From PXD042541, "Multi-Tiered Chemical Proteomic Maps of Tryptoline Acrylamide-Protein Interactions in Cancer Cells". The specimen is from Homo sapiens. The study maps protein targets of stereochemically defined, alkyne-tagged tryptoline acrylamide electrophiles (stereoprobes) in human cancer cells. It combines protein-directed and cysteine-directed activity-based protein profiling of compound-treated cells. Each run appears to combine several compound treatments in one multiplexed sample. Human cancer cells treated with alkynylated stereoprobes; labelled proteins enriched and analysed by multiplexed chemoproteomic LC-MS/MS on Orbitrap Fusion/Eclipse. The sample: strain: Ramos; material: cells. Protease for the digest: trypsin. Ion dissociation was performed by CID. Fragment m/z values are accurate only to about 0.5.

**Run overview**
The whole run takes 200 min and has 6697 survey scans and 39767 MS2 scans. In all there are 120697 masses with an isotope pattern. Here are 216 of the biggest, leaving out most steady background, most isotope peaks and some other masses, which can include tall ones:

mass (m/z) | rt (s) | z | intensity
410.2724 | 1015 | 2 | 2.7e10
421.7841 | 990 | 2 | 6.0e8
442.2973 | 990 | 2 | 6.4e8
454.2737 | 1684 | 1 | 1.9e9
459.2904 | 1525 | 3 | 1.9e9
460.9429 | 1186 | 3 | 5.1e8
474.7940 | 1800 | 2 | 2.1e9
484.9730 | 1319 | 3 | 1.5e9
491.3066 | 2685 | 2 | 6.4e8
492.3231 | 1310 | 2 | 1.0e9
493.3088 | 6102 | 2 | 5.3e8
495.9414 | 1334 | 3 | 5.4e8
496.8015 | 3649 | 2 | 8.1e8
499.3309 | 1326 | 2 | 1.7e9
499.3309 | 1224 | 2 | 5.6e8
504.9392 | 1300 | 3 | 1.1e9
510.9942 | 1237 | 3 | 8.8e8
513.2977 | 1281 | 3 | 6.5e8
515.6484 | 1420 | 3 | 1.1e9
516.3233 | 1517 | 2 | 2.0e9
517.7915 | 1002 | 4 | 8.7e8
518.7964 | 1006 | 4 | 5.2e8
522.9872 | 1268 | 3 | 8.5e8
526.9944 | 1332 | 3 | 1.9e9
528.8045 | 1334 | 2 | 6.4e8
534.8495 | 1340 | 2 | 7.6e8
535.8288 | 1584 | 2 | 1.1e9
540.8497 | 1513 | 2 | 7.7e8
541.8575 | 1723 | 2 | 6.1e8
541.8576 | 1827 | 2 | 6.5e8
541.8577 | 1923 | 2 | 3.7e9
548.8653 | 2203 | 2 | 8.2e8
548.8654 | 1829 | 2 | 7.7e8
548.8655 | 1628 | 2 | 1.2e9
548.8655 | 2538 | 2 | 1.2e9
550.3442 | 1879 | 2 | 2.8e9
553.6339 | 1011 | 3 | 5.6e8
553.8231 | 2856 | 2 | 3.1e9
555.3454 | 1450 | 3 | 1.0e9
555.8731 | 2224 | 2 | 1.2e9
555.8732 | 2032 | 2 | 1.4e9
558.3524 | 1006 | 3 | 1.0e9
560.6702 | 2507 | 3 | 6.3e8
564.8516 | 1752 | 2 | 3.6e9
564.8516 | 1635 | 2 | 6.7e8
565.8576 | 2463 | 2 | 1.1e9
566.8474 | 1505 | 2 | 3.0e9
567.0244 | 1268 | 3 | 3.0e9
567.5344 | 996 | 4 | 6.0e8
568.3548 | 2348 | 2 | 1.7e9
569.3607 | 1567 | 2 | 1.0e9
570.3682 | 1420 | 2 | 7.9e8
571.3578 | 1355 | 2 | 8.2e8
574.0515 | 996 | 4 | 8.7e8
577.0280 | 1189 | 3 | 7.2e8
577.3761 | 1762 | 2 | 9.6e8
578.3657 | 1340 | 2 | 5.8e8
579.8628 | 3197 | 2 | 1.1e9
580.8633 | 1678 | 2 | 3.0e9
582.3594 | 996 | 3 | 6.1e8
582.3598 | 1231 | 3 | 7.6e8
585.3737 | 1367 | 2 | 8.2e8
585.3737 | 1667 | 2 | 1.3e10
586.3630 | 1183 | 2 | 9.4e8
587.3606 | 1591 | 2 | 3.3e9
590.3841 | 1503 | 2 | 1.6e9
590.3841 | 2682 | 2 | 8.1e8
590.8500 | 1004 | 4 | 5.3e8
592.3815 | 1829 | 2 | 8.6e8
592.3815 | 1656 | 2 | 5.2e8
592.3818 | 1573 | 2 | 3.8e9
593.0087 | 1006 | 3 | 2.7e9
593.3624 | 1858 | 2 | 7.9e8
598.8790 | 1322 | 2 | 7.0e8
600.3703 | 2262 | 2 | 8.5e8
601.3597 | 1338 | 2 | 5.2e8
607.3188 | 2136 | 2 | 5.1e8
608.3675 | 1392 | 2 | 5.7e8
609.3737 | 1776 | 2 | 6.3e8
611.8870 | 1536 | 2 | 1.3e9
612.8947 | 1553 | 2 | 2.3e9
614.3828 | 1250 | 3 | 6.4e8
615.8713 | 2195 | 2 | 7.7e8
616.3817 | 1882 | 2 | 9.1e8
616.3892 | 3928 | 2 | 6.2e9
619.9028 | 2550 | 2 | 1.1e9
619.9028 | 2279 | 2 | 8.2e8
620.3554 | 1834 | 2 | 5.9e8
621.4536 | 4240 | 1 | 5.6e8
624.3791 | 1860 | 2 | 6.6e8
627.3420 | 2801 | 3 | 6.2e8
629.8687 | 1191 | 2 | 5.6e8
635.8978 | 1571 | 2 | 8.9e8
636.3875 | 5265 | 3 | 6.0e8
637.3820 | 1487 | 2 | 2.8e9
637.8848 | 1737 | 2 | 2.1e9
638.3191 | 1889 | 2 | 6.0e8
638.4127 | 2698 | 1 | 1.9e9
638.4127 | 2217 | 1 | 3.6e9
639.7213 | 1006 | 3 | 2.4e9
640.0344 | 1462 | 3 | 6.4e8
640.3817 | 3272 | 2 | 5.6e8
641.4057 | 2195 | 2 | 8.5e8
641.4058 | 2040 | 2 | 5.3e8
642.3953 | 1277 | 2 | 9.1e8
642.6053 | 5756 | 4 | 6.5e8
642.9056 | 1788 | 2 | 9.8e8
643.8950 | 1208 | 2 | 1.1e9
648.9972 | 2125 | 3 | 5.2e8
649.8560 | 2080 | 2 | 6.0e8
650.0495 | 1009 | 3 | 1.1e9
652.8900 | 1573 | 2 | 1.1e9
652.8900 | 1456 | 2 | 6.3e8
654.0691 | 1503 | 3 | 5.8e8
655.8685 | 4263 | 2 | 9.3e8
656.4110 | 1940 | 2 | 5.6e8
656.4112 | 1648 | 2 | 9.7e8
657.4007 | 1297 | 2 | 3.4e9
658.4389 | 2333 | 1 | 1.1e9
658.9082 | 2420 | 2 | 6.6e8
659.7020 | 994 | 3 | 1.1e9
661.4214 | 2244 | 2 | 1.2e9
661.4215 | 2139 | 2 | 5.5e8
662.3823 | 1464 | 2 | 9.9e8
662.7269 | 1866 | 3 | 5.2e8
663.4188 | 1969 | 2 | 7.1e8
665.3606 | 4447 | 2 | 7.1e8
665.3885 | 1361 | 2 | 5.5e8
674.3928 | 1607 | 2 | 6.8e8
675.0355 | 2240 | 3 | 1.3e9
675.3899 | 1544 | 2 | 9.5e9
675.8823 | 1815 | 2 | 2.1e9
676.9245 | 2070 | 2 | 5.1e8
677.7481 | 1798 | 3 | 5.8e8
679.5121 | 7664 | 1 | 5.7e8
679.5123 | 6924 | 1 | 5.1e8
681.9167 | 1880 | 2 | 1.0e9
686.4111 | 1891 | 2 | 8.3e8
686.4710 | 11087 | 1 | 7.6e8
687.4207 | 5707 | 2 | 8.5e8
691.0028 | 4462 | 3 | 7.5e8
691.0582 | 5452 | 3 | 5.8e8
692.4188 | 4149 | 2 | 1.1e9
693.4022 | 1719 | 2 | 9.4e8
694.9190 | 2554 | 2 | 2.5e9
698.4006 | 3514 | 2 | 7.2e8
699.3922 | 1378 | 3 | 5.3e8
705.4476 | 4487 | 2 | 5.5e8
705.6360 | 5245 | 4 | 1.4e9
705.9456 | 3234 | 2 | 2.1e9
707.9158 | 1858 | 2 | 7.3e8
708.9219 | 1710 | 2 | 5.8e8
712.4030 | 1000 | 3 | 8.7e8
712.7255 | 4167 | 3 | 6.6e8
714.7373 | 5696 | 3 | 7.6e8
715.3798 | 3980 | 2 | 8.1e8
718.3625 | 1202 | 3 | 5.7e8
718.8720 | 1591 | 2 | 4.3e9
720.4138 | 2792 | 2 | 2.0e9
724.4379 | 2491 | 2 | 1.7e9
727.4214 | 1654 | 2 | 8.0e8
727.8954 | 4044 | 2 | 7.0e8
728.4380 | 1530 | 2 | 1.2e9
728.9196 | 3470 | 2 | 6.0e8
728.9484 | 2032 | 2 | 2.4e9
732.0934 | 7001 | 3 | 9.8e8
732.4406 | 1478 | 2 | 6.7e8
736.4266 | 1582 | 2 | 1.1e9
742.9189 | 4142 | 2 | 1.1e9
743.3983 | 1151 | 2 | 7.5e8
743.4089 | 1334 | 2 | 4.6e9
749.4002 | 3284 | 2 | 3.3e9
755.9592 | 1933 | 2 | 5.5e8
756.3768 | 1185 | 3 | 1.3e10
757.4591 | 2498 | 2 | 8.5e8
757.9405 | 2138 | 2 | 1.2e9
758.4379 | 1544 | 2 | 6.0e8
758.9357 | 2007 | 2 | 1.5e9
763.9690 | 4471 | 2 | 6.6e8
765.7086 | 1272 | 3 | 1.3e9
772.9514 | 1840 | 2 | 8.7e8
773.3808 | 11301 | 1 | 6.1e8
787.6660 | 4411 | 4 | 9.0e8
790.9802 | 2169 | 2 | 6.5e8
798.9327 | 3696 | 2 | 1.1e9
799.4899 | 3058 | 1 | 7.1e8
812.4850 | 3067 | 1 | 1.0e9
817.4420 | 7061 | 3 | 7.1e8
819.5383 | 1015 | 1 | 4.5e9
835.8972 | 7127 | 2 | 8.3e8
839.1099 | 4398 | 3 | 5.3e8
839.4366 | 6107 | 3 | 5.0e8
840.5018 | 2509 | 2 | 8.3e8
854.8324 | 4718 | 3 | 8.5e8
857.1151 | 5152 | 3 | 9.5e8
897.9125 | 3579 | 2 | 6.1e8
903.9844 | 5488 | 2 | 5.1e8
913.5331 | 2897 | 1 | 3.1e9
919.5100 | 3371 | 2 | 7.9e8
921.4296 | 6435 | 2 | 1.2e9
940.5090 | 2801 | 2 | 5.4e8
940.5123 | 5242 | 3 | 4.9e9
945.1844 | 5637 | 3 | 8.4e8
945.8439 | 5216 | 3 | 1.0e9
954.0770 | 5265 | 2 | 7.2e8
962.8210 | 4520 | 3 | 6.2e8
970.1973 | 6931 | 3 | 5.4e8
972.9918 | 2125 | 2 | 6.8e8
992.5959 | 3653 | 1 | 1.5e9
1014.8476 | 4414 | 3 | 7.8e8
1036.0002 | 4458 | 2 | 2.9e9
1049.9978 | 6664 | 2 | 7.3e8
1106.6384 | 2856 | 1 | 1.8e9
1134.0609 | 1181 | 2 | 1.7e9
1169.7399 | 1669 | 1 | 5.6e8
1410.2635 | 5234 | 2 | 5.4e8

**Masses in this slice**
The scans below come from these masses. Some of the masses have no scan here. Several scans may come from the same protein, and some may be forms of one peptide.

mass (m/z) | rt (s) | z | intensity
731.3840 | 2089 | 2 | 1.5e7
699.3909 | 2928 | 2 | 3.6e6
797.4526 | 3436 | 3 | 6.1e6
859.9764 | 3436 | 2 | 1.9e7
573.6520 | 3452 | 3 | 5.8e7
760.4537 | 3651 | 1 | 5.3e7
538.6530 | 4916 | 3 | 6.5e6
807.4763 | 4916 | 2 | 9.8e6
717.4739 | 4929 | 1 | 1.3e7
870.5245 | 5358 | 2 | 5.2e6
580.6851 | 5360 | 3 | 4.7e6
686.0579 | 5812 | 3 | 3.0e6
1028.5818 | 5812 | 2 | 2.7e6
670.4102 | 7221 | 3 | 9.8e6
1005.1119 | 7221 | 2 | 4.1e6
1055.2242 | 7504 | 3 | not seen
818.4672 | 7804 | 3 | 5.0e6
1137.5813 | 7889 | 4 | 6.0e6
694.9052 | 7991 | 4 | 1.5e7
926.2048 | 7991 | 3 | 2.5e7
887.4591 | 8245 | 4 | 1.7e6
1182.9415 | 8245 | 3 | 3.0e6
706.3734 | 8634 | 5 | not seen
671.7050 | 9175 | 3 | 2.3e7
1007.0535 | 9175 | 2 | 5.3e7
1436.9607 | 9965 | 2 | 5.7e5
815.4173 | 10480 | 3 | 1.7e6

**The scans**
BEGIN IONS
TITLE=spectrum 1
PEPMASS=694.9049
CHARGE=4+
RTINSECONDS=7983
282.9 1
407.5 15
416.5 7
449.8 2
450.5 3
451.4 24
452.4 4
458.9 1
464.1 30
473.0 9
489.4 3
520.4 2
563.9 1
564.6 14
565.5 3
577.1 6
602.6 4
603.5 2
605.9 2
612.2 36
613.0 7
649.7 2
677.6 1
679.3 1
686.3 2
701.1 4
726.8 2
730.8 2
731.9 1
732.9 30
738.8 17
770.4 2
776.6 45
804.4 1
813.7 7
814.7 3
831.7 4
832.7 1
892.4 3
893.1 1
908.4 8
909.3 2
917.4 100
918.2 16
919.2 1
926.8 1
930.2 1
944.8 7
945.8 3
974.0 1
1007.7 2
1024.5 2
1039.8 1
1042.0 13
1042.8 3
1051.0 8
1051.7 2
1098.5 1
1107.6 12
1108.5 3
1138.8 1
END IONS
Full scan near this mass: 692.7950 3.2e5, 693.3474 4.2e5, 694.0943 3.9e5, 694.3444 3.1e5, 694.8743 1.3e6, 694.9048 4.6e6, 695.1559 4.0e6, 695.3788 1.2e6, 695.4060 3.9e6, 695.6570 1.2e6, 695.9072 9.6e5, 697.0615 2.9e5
ID: [TMTpro]-LALQTIPEDLDLRDDSLLK[TMTpro] (0.99)
Source protein: Poly(A) polymerase alpha (PAPOLA, P51003) (or a close relative)
What each peak is:
917.4 y13^2
612.2 y13^3
451.4 y1
564.6 y2
473.0 b6^2
1051.0 b16^2
813.7 b5-H2O
944.8 b6
452.4 y1 M+1
602.6 b3
831.7 b5
489.4 b2
565.5 y2 M+1
892.4 b13^2
945.8 b6 M+1
603.5 b3 M+1
832.7 b5 M+1

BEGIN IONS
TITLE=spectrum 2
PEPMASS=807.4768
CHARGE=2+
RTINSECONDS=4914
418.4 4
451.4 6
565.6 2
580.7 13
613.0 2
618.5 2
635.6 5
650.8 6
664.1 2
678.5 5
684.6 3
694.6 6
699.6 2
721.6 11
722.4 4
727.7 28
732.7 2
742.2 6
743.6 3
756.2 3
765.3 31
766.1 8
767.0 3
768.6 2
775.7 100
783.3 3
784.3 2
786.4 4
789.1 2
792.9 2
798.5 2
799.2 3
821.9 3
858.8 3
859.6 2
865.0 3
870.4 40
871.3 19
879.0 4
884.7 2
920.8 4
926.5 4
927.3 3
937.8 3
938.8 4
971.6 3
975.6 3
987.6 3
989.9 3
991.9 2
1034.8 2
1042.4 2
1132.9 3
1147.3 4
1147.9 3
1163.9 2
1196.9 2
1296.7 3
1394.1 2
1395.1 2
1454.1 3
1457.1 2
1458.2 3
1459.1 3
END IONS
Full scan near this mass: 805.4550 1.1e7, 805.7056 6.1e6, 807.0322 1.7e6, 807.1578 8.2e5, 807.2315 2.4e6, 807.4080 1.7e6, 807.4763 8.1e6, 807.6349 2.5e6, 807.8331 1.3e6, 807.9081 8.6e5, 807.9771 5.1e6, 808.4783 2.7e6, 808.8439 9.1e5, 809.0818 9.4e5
ID: [TMTpro]-LM[Oxidation]ELLNEK[TMTpro] (0.90)
Source protein: DEP domain-containing mTOR-interacting protein (DEPTOR, Q8TB45)
What each peak is:
580.7 y2
451.4 y1
418.4 b1
1196.9 y7
1163.9 b7
1034.8 b6
565.6 b2

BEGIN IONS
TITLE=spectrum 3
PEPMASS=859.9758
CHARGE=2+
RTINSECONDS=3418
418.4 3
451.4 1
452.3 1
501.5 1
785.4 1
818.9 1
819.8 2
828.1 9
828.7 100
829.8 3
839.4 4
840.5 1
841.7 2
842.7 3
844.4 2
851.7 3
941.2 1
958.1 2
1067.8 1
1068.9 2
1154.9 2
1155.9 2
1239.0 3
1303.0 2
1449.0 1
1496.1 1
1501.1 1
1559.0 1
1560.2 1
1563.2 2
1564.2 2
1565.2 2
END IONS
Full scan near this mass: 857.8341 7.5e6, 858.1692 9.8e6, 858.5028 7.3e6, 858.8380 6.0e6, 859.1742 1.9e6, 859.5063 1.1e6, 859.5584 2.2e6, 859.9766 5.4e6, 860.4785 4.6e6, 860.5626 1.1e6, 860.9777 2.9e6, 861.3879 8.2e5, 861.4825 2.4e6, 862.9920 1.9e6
ID: [TMTpro]-LM[Oxidation]SPENTLLQPR (0.75); alternatively [TMTpro]-LFDSIC[Carbamidomethyl]NNK[TMTpro] (0.05); alternatively something else (0.20)
More than one peptide fits the precursor and some of the fragments.
Source protein: DEP domain-containing mTOR-interacting protein (DEPTOR, Q8TB45), if the peptide is right
What each peak is (top candidate):
418.4 b1

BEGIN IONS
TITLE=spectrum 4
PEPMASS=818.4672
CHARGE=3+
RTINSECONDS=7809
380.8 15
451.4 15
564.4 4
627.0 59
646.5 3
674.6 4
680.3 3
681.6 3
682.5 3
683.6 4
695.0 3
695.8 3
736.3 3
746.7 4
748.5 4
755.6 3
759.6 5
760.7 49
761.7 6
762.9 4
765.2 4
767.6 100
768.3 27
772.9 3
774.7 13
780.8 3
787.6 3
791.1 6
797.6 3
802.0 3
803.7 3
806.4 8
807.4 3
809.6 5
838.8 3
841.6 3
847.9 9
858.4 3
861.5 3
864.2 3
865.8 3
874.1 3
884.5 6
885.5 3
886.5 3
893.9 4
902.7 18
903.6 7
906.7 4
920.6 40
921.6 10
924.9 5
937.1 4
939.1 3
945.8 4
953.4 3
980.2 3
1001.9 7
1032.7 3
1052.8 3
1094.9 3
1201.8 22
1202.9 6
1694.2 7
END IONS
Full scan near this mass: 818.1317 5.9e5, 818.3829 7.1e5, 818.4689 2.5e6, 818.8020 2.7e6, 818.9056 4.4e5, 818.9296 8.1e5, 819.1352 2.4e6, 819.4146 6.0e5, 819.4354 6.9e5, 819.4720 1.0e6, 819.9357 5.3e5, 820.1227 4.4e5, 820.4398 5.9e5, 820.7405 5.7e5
ID: TSSTDLSDIPALPANPIPVIK[TMTpro] (0.90)
Source protein: Poly(A) polymerase alpha (PAPOLA, P51003)
What each peak is:
767.6 y12^2
627.0 y9^2
760.7 y4
920.6 b9
1201.8 b12
902.7 b9-H2O
451.4 y1
921.6 b9 M+1
903.6 b9-H2O M+1
1694.2 b17
791.1 b16^2
1202.9 b12 M+1
761.7 y4 M+1
683.6 y10^2
945.8 b19^2

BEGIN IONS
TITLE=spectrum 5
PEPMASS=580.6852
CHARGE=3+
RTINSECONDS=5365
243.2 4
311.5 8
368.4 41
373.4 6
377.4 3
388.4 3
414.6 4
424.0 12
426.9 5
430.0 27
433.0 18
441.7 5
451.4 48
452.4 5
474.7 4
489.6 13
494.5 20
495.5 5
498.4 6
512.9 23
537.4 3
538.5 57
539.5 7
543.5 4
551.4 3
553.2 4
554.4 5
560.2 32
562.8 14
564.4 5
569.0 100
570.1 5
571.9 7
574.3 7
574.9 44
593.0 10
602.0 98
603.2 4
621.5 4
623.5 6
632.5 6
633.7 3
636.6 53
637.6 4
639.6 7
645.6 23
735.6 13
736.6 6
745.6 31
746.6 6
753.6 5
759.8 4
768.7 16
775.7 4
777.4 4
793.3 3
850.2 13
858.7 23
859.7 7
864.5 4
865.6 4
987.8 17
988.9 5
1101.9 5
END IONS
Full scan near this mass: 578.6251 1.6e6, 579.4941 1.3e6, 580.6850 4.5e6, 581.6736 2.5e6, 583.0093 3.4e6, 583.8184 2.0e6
ID: [TMTpro]-VDLILENTSK[TMTpro] (0.99)
Source protein: Ribosome biogenesis protein NOP53 (NOP53, Q9NZM5)
What each peak is:
602.0 b8^2
538.5 y2
636.6 b9-H2O^2
451.4 y1
574.9 parent-H2O^3
745.6 b4
430.0 b5^2
858.7 b5
645.6 b9^2
494.5 b6^2
433.0 y5-H2O^2
987.8 b6
735.6 y4-H2O
489.6 y6-H2O^2
593.0 b8-H2O^2
859.7 b5 M+1
639.6 y3
539.5 y2 M+1
746.6 b4 M+1
498.4 y6^2
632.5 b3
753.6 y4
1101.9 b7
452.4 y1 M+1
988.9 b6 M+1
865.6 y5-NH3
621.5 y3-H2O
377.4 y4^2
551.4 b7^2

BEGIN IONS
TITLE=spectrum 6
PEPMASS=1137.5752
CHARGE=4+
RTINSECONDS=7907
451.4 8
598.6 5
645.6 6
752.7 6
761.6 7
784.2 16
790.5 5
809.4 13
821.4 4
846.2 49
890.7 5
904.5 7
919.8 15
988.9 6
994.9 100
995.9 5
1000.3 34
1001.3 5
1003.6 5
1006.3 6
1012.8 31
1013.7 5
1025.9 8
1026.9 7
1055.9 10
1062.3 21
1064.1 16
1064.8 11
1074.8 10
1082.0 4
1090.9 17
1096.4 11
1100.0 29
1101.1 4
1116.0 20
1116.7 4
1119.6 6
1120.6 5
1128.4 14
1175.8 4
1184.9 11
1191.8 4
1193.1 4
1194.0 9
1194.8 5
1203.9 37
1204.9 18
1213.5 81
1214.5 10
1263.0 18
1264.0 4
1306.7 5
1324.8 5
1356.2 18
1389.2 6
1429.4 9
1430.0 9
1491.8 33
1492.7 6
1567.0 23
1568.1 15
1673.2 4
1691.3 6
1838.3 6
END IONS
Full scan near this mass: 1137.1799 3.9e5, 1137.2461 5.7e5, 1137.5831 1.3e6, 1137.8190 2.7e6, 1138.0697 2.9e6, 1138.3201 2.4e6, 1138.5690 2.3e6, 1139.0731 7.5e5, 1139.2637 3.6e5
ID: [TMTpro]-QVINEGEEPENFFWVGIGAQK[TMTpro]PYDDDAEYM[Oxidation]K[TMTpro] (0.99)
Source protein: Protein flightless-1 homolog (FLII, Q13045)
What each peak is:
1213.5 y16^2
846.2 b12^2
1000.3 y11^2
1012.8 b14^2
1100.0 y13^2
1062.3 b15^2
1116.0 y23^3
1263.0 y17^2
1356.2 y18^2
1090.9 b16^2
784.2 y10^2 or y15-H2O^3
1064.1 y12^2
919.8 b13^2
1128.4 y14^2
809.4 y16^3
1184.9 y15^2
1429.4 y19^2
451.4 y1
904.5 y18^3
761.6 y3
645.6 b3
598.6 y2
890.7 y4
1306.7 y8
1191.8 y7

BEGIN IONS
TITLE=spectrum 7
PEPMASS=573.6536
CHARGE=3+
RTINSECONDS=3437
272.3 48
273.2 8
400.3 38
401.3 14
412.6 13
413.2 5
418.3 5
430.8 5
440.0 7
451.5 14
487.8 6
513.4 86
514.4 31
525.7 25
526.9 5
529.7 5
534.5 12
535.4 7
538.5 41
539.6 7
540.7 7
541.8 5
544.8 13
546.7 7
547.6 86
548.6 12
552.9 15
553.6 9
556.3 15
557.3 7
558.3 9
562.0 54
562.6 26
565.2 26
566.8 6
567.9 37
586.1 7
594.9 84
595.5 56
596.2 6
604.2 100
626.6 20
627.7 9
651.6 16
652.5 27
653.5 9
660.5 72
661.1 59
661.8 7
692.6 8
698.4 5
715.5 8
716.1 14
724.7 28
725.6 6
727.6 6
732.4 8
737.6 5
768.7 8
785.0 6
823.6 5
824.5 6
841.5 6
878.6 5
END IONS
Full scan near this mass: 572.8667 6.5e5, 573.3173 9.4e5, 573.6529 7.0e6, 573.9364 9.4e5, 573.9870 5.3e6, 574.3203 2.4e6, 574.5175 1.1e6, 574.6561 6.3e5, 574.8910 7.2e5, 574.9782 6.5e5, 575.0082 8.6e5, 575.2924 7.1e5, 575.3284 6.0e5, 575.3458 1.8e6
ID: [TMTpro]-LM[Oxidation]SPENTLLQPR (0.99)
Source protein: DEP domain-containing mTOR-interacting protein (DEPTOR, Q8TB45)
What each peak is:
604.2 b8^2
513.4 y4
547.6 b7^2
594.9 b8-H2O^2
660.5 b9^2
272.3 y2
538.5 b7-H2O^2
400.3 y3
567.9 parent-H2O^3
514.4 y4 M+1
724.7 b10^2
652.5 b3
626.6 y5
651.6 y11^2 or b9-H2O^2
401.3 y3 M+1
534.5 y9^2
627.7 y5 M+1
653.5 b3 M+1
715.5 b10-H2O^2
841.5 y7
727.6 y6
824.5 y7-NH3
878.6 b5
418.3 b1
823.6 y7-H2O

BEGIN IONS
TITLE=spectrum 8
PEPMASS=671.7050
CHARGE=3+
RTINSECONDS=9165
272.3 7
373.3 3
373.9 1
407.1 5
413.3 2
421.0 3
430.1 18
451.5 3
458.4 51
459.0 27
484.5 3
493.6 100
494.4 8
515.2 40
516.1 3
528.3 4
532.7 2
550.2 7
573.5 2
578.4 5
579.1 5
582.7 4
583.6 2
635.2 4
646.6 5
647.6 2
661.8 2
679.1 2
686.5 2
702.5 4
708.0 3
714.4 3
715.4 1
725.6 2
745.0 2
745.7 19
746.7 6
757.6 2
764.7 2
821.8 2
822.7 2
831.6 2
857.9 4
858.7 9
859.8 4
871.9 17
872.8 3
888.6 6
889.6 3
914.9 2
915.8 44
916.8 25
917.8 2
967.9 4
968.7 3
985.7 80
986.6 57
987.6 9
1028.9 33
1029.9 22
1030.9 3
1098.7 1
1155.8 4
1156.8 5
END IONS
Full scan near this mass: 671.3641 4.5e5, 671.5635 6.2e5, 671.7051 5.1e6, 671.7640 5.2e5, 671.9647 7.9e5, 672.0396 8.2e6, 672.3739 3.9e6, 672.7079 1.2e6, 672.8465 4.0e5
ID: [TMTpro]-ILDVIGLPGEEDWPR (0.99)
Source protein: Cyclin-dependent kinase 6 (CDK6, Q00534)
What each peak is:
493.6 y8^2
985.7 y8
986.6 y8 M+1
458.4 y3
915.8 b6
515.2 b7^2
1028.9 b7
916.8 b6 M+1
1029.9 b7 M+1
745.7 b4
430.1 b5^2
871.9 b13^2
858.7 b5
272.3 y2
746.7 b4 M+1
888.6 y7
646.6 b3
578.4 y10^2
1155.8 y10
859.8 b5 M+1
635.2 y11^2
702.5 y5
889.6 y7 M+1
573.5 y4
831.6 y6
1098.7 y9

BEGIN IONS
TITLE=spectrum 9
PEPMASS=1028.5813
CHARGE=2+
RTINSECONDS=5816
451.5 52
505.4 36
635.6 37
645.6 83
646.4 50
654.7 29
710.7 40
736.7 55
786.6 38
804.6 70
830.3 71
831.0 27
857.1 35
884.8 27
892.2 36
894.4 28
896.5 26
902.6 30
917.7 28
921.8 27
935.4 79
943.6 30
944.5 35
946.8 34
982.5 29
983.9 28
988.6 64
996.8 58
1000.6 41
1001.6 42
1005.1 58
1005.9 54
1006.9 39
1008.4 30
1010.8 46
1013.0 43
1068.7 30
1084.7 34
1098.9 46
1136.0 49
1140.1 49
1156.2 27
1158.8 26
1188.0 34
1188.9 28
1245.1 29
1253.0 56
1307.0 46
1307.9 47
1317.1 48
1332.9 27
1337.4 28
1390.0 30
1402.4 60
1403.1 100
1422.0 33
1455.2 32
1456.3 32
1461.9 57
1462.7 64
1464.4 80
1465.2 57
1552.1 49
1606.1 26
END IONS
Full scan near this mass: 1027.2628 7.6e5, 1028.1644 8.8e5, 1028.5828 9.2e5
ID: [TMTpro]-SLPSDLAFNGDLAK[TMTpro] (0.99)
Source protein: 182 kDa tankyrase-1-binding protein (TNKS1BP1, Q9C0C2)
What each peak is:
804.6 b5
988.6 b7
1253.0 y9
451.5 y1
1140.1 y8
1552.1 y12
1136.0 b8
1307.9 b10 M+1
1307.0 b10
786.6 b5-H2O
635.6 y3
505.4 b2
1422.0 b11
1456.3 y11 M+1
1455.2 y11
1068.7 y7
917.7 b6
921.8 y6
1606.1 b13

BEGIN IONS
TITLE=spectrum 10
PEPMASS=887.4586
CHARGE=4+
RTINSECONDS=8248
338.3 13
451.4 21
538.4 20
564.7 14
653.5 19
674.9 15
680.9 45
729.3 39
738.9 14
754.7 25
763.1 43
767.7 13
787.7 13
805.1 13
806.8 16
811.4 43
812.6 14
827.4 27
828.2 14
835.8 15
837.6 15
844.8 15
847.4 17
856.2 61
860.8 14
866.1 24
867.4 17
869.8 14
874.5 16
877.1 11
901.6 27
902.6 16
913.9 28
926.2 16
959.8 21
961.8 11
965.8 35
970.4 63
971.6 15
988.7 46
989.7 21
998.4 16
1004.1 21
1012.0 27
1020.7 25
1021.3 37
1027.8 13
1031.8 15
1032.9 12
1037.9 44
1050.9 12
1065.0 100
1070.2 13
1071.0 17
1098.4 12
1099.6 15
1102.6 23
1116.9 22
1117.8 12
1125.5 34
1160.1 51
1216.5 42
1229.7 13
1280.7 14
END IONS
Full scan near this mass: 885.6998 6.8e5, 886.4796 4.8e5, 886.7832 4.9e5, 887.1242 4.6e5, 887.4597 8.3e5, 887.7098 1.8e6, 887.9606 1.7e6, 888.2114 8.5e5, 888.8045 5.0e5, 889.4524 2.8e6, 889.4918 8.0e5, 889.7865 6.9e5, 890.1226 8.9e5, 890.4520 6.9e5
ID: [TMTpro]-K[TMTpro]TENSENLSVDLTYDIQSFTDTVYR (0.99)
Source protein: Poly(A) polymerase alpha (PAPOLA, P51003)
What each peak is:
970.4 b12^2
856.2 b10^2
1160.1 b15^2
988.7 y8
763.1 b8^2
1216.5 b16^2
913.9 b11^2
1012.0 b13-H2O^2 or y17^2
901.6 y7
754.7 y6 or y12^2
1020.7 b13^2
1102.6 b14^2
1116.9 y9
989.7 y8 M+1
538.4 y4
653.5 y5
902.6 y7 M+1
806.8 b9^2
1229.7 y10
805.1 y13^2
338.3 y2
1117.8 y9 M+1

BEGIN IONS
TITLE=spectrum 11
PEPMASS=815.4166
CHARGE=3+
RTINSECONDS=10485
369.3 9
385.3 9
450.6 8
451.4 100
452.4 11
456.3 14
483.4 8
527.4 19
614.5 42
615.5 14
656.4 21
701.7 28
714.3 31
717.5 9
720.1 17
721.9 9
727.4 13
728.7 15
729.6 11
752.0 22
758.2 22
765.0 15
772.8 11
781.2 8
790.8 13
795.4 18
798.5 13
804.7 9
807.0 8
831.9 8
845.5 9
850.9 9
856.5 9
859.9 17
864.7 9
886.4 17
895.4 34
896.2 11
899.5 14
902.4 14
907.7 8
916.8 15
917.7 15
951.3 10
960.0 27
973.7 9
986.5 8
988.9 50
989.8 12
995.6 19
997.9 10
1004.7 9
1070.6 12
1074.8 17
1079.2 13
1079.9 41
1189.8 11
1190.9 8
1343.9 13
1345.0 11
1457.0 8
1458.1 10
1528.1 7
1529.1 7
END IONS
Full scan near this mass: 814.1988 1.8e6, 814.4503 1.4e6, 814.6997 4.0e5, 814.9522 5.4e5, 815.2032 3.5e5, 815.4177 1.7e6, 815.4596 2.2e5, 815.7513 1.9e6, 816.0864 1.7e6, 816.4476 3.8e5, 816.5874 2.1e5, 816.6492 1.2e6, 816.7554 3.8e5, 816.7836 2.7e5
ID: [Acetyl]-MNPAAEAEFNILLATDSYK[TMTpro] (0.99)
Source protein: Nicotinamide phosphoribosyltransferase (NAMPT, P43490)
What each peak is:
451.4 y1
988.9 b18-H2O^2 or y6
614.5 y2
895.4 y13^2
701.7 y3
960.0 y14^2
656.4 b6
527.4 b5
795.4 y11^2
859.9 y12^2
720.1 b13-H2O^2
456.3 b4
615.5 y2 M+1
1343.9 b12
727.4 b7
1079.2 y17^2
1345.0 b12 M+1
452.4 y1 M+1
997.9 b18^2
856.5 b8
385.3 b3
1457.0 b13
1528.1 b14
1529.1 b14 M+1

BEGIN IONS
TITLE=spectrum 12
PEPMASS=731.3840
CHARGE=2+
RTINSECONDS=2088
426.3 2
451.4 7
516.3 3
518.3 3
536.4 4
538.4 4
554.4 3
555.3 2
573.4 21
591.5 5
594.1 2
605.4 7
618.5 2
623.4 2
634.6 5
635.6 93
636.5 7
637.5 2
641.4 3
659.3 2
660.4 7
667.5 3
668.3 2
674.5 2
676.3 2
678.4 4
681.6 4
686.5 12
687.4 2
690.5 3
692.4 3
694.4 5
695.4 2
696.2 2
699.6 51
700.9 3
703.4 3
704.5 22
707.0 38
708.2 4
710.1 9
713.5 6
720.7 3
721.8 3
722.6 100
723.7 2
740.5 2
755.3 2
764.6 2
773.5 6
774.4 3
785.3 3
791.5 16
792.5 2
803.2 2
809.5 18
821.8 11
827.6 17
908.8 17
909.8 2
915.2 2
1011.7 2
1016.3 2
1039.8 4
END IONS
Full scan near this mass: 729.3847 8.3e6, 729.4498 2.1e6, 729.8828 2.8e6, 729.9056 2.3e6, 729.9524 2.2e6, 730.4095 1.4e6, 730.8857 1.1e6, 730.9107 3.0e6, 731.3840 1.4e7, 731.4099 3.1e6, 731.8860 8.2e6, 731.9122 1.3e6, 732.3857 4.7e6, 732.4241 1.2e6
ID: STSFMSVSPSK[TMTpro] (0.99)
Source protein: DEP domain-containing mTOR-interacting protein (DEPTOR, Q8TB45)
What each peak is:
635.6 y3
704.5 y4-H2O
809.5 b8-H2O
908.8 y6
827.6 b8
821.8 y5
636.5 y3 M+1
451.4 y1
1039.8 y7
538.4 y2
536.4 b5-H2O
554.4 b5
641.4 b6
618.5 y3-NH3
1011.7 b10
623.4 b6-H2O
740.5 b7
909.8 y6 M+1

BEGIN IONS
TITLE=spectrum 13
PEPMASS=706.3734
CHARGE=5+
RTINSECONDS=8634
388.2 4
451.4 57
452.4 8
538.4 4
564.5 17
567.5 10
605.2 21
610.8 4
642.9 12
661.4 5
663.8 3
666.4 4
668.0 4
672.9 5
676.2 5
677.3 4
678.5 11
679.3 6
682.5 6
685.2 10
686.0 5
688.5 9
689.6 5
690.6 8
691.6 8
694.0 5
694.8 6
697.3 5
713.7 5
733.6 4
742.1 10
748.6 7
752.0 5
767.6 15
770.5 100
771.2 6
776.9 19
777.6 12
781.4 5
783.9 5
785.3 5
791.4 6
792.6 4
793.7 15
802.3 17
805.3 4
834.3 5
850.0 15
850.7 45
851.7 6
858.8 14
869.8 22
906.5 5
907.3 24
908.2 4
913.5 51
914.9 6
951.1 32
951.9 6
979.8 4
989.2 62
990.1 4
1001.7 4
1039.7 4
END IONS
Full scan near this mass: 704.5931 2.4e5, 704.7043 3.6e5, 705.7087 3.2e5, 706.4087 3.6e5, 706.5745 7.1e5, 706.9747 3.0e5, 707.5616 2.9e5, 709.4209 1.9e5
ID: [TMTpro]-GRQEDAEEYLGFILN[Deamidated]GLHEEMLNLK[TMTpro] (0.60); alternatively [TMTpro]-GRQEDAEEYLGFILNGLHEEMLN[Deamidated]LK[TMTpro] (0.15); alternatively something else (0.25)
These differ only in where the modification sits.
Source protein: Ubiquitin carboxyl-terminal hydrolase 10 (USP10, Q14694), if the peptide is right
What each peak is (top candidate):
770.5 y17^3
451.4 y1
913.5 b21^3
850.7 b12^2
951.1 b22^3
907.3 b13^2
869.8 b20^3
776.9 b11^2
802.3 y11^2
564.5 y2
858.8 y12^2
678.5 y3
452.4 y1 M+1
679.3 y3 M+1

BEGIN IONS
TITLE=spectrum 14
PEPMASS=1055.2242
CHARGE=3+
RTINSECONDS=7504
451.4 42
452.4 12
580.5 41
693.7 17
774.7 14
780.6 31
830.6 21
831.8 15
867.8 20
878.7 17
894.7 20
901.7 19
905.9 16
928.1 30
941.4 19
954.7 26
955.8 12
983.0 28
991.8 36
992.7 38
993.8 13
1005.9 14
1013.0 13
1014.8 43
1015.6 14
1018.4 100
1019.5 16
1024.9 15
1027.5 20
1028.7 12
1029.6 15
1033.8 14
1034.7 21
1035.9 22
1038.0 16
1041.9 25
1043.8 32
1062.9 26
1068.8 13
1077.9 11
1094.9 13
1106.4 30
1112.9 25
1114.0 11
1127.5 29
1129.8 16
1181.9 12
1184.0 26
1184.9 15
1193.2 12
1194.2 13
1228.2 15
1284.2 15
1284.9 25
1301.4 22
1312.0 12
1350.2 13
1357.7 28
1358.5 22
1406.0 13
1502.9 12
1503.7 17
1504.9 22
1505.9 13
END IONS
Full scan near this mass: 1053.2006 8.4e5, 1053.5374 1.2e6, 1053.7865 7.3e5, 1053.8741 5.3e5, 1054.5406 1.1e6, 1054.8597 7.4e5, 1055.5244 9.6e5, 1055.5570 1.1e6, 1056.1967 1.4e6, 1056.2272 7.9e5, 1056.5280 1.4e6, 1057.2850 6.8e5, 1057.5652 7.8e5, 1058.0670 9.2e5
ID: [TMTpro]-FVVC[Carbamidomethyl]DSELSLYHVESTVNSELK[TMTpro] (0.65); alternatively something else (0.35)
Source protein: GATOR2 complex protein MIOS (MIOS, Q9NXC5), if the peptide is right
What each peak is:
451.4 y1
991.8 b14^2
780.6 y4
1035.9 b15^2
1181.9 y8

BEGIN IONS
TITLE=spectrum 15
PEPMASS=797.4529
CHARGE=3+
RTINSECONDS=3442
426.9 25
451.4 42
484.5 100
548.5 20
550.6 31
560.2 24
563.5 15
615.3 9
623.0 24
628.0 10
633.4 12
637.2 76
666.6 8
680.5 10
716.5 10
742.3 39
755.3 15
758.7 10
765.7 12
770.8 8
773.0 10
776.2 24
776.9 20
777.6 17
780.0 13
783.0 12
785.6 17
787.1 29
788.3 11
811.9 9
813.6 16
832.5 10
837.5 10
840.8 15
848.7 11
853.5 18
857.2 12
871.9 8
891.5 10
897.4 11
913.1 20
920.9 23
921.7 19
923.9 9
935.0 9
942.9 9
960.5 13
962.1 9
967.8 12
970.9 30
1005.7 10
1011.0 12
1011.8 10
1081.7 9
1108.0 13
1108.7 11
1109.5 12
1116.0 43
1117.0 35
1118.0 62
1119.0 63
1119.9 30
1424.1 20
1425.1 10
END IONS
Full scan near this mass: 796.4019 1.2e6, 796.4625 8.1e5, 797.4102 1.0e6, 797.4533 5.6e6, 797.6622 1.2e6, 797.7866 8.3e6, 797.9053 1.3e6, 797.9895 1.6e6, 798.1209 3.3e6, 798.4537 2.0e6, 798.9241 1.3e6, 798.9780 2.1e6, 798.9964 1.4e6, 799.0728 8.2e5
ID: [TMTpro]-K[TMTpro]DDGTFPLDNEVK[TMTpro] (0.99)
Source protein: DEP domain-containing mTOR-interacting protein (DEPTOR, Q8TB45)
What each peak is:
484.5 b3^2
637.2 b6^2
1119.0 y7
451.4 y1
742.3 b8^2
550.6 y2
970.9 b12^2
1119.9 y7 M+1
426.9 b2^2
560.2 y7^2
1424.1 y10
563.5 b5^2
967.8 b3
1108.7 b5-NH3
1425.1 y10 M+1

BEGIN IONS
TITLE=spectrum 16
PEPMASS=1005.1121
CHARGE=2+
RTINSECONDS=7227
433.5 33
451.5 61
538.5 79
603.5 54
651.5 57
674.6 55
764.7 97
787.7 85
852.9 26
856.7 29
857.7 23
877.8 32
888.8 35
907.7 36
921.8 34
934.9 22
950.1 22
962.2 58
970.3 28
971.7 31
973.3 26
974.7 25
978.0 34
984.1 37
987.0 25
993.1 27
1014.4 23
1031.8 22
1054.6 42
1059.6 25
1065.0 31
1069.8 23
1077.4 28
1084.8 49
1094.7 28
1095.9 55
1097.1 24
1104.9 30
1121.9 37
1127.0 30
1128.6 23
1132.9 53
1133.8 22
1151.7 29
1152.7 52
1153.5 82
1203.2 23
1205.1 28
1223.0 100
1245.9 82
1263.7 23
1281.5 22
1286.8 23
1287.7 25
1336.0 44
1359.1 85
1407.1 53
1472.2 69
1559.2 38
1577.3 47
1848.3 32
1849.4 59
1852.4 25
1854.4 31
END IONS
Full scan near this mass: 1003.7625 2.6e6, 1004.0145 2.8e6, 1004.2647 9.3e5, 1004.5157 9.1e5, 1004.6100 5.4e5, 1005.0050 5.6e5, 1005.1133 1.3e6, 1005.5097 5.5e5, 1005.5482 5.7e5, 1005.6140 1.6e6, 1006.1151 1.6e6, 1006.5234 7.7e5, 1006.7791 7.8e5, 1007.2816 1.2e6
ID: [TMTpro]-QGLAITDEILLSK[TMTpro] (0.99)
Source protein: Poly(A) polymerase alpha (PAPOLA, P51003)
What each peak is:
1223.0 y8
764.7 y4
787.7 b5
1359.1 b10
1245.9 b9
538.5 y2
1472.2 b11
451.5 y1
651.5 y3
674.6 b4
603.5 b3
1407.1 y10
1132.9 b8
1577.3 y12
1336.0 y9
1559.2 b12
1121.9 y7
888.8 b6
433.5 b1
877.8 y5
1104.9 y7-NH3 or a8
1133.8 b8 M+1

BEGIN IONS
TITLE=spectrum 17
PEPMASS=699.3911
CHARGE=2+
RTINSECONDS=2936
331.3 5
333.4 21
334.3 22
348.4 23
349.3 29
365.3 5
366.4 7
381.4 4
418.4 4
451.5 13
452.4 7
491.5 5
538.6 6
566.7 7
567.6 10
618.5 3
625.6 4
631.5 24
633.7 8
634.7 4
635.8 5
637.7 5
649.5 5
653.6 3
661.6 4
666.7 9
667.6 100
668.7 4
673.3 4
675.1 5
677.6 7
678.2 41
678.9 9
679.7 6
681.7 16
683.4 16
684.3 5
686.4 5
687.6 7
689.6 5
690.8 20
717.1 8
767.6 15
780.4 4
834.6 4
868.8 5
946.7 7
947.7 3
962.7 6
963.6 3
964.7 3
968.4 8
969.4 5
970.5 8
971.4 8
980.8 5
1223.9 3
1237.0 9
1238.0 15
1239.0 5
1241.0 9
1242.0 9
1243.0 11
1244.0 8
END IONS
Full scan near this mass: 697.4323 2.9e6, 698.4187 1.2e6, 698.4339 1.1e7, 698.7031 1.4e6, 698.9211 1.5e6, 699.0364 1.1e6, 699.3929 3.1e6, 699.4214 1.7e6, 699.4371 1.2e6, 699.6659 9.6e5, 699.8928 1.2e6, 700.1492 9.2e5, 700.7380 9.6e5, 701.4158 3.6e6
ID: [TMTpro]-FLSDTQLNR (0.90)
Source protein: GATOR2 complex protein MIOS (MIOS, Q9NXC5)
What each peak is:
631.5 y5
767.6 b4

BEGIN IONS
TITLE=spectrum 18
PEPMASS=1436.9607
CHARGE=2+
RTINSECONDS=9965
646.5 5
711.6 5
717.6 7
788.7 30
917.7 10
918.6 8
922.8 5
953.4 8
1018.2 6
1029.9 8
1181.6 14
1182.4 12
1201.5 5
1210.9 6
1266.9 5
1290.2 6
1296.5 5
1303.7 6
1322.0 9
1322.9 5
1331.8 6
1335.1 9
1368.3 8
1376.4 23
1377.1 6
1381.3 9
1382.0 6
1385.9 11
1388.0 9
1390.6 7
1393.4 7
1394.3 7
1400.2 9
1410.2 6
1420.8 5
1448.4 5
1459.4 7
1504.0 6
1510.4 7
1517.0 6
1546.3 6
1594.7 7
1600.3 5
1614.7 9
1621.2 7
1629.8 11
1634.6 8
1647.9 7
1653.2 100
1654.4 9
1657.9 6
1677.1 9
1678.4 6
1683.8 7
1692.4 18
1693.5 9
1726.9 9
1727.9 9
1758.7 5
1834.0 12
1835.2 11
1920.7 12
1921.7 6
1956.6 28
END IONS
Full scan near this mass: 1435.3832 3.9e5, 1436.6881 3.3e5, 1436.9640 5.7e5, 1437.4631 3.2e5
ID: not identified

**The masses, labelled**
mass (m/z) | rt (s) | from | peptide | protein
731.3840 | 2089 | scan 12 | STSFMSVSPSK[TMTpro] | DEPTOR
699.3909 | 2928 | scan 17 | [TMTpro]-FLSDTQLNR | MIOS
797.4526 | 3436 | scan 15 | [TMTpro]-K[TMTpro]DDGTFPLDNEVK[TMTpro] | DEPTOR
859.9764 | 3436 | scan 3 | [TMTpro]-LM[Oxidation]SPENTLLQPR (uncertain) | DEPTOR, if the peptide is right
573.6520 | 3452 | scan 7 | [TMTpro]-LM[Oxidation]SPENTLLQPR | DEPTOR
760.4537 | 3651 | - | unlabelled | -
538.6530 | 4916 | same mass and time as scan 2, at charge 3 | [TMTpro]-LM[Oxidation]ELLNEK[TMTpro] | DEPTOR
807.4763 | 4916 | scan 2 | [TMTpro]-LM[Oxidation]ELLNEK[TMTpro] | DEPTOR
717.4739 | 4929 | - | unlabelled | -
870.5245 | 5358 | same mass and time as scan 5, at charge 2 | [TMTpro]-VDLILENTSK[TMTpro] | NOP53
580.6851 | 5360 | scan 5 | [TMTpro]-VDLILENTSK[TMTpro] | NOP53
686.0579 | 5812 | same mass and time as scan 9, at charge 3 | [TMTpro]-SLPSDLAFNGDLAK[TMTpro] | TNKS1BP1
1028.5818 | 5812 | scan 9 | [TMTpro]-SLPSDLAFNGDLAK[TMTpro] | TNKS1BP1
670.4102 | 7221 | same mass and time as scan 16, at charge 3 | [TMTpro]-QGLAITDEILLSK[TMTpro] | PAPOLA
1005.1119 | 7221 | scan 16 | [TMTpro]-QGLAITDEILLSK[TMTpro] | PAPOLA
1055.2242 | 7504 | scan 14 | [TMTpro]-FVVC[Carbamidomethyl]DSELSLYHVESTVNSELK[TMTpro] (uncertain) | MIOS, if the peptide is right
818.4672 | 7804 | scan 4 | TSSTDLSDIPALPANPIPVIK[TMTpro] | PAPOLA
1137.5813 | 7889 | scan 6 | [TMTpro]-QVINEGEEPENFFWVGIGAQK[TMTpro]PYDDDAEYM[Oxidation]K[TMTpro] | FLII
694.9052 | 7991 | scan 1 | [TMTpro]-LALQTIPEDLDLRDDSLLK[TMTpro] | PAPOLA (or a close relative)
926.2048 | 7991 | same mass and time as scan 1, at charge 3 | [TMTpro]-LALQTIPEDLDLRDDSLLK[TMTpro] | PAPOLA (or a close relative)
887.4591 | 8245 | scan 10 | [TMTpro]-K[TMTpro]TENSENLSVDLTYDIQSFTDTVYR | PAPOLA
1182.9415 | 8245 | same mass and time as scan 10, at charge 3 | [TMTpro]-K[TMTpro]TENSENLSVDLTYDIQSFTDTVYR | PAPOLA
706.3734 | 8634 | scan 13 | [TMTpro]-GRQEDAEEYLGFILN[Deamidated]GLHEEMLNLK[TMTpro] (uncertain) | USP10, if the peptide is right
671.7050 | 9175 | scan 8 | [TMTpro]-ILDVIGLPGEEDWPR | CDK6
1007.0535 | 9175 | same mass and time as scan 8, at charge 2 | [TMTpro]-ILDVIGLPGEEDWPR | CDK6
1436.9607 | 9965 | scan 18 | unlabelled | -
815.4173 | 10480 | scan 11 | [Acetyl]-MNPAAEAEFNILLATDSYK[TMTpro] | NAMPT

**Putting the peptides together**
- Scans 1, 4, 10 and 16: 4 peptides of Poly(A) polymerase alpha (PAPOLA, P51003). These scans cover residues 173-191, 343-355, 445-469 and 716-736 of its 745 residues. 1 of the peptides could also come from a close relative.
- Scans 2, 7, 12 and 15: 4 peptides of DEP domain-containing mTOR-interacting protein (DEPTOR, Q8TB45). These scans cover residues 119-131, 143-154, 227-234 and 258-268 of its 409 residues. Scan 3 may belong here too.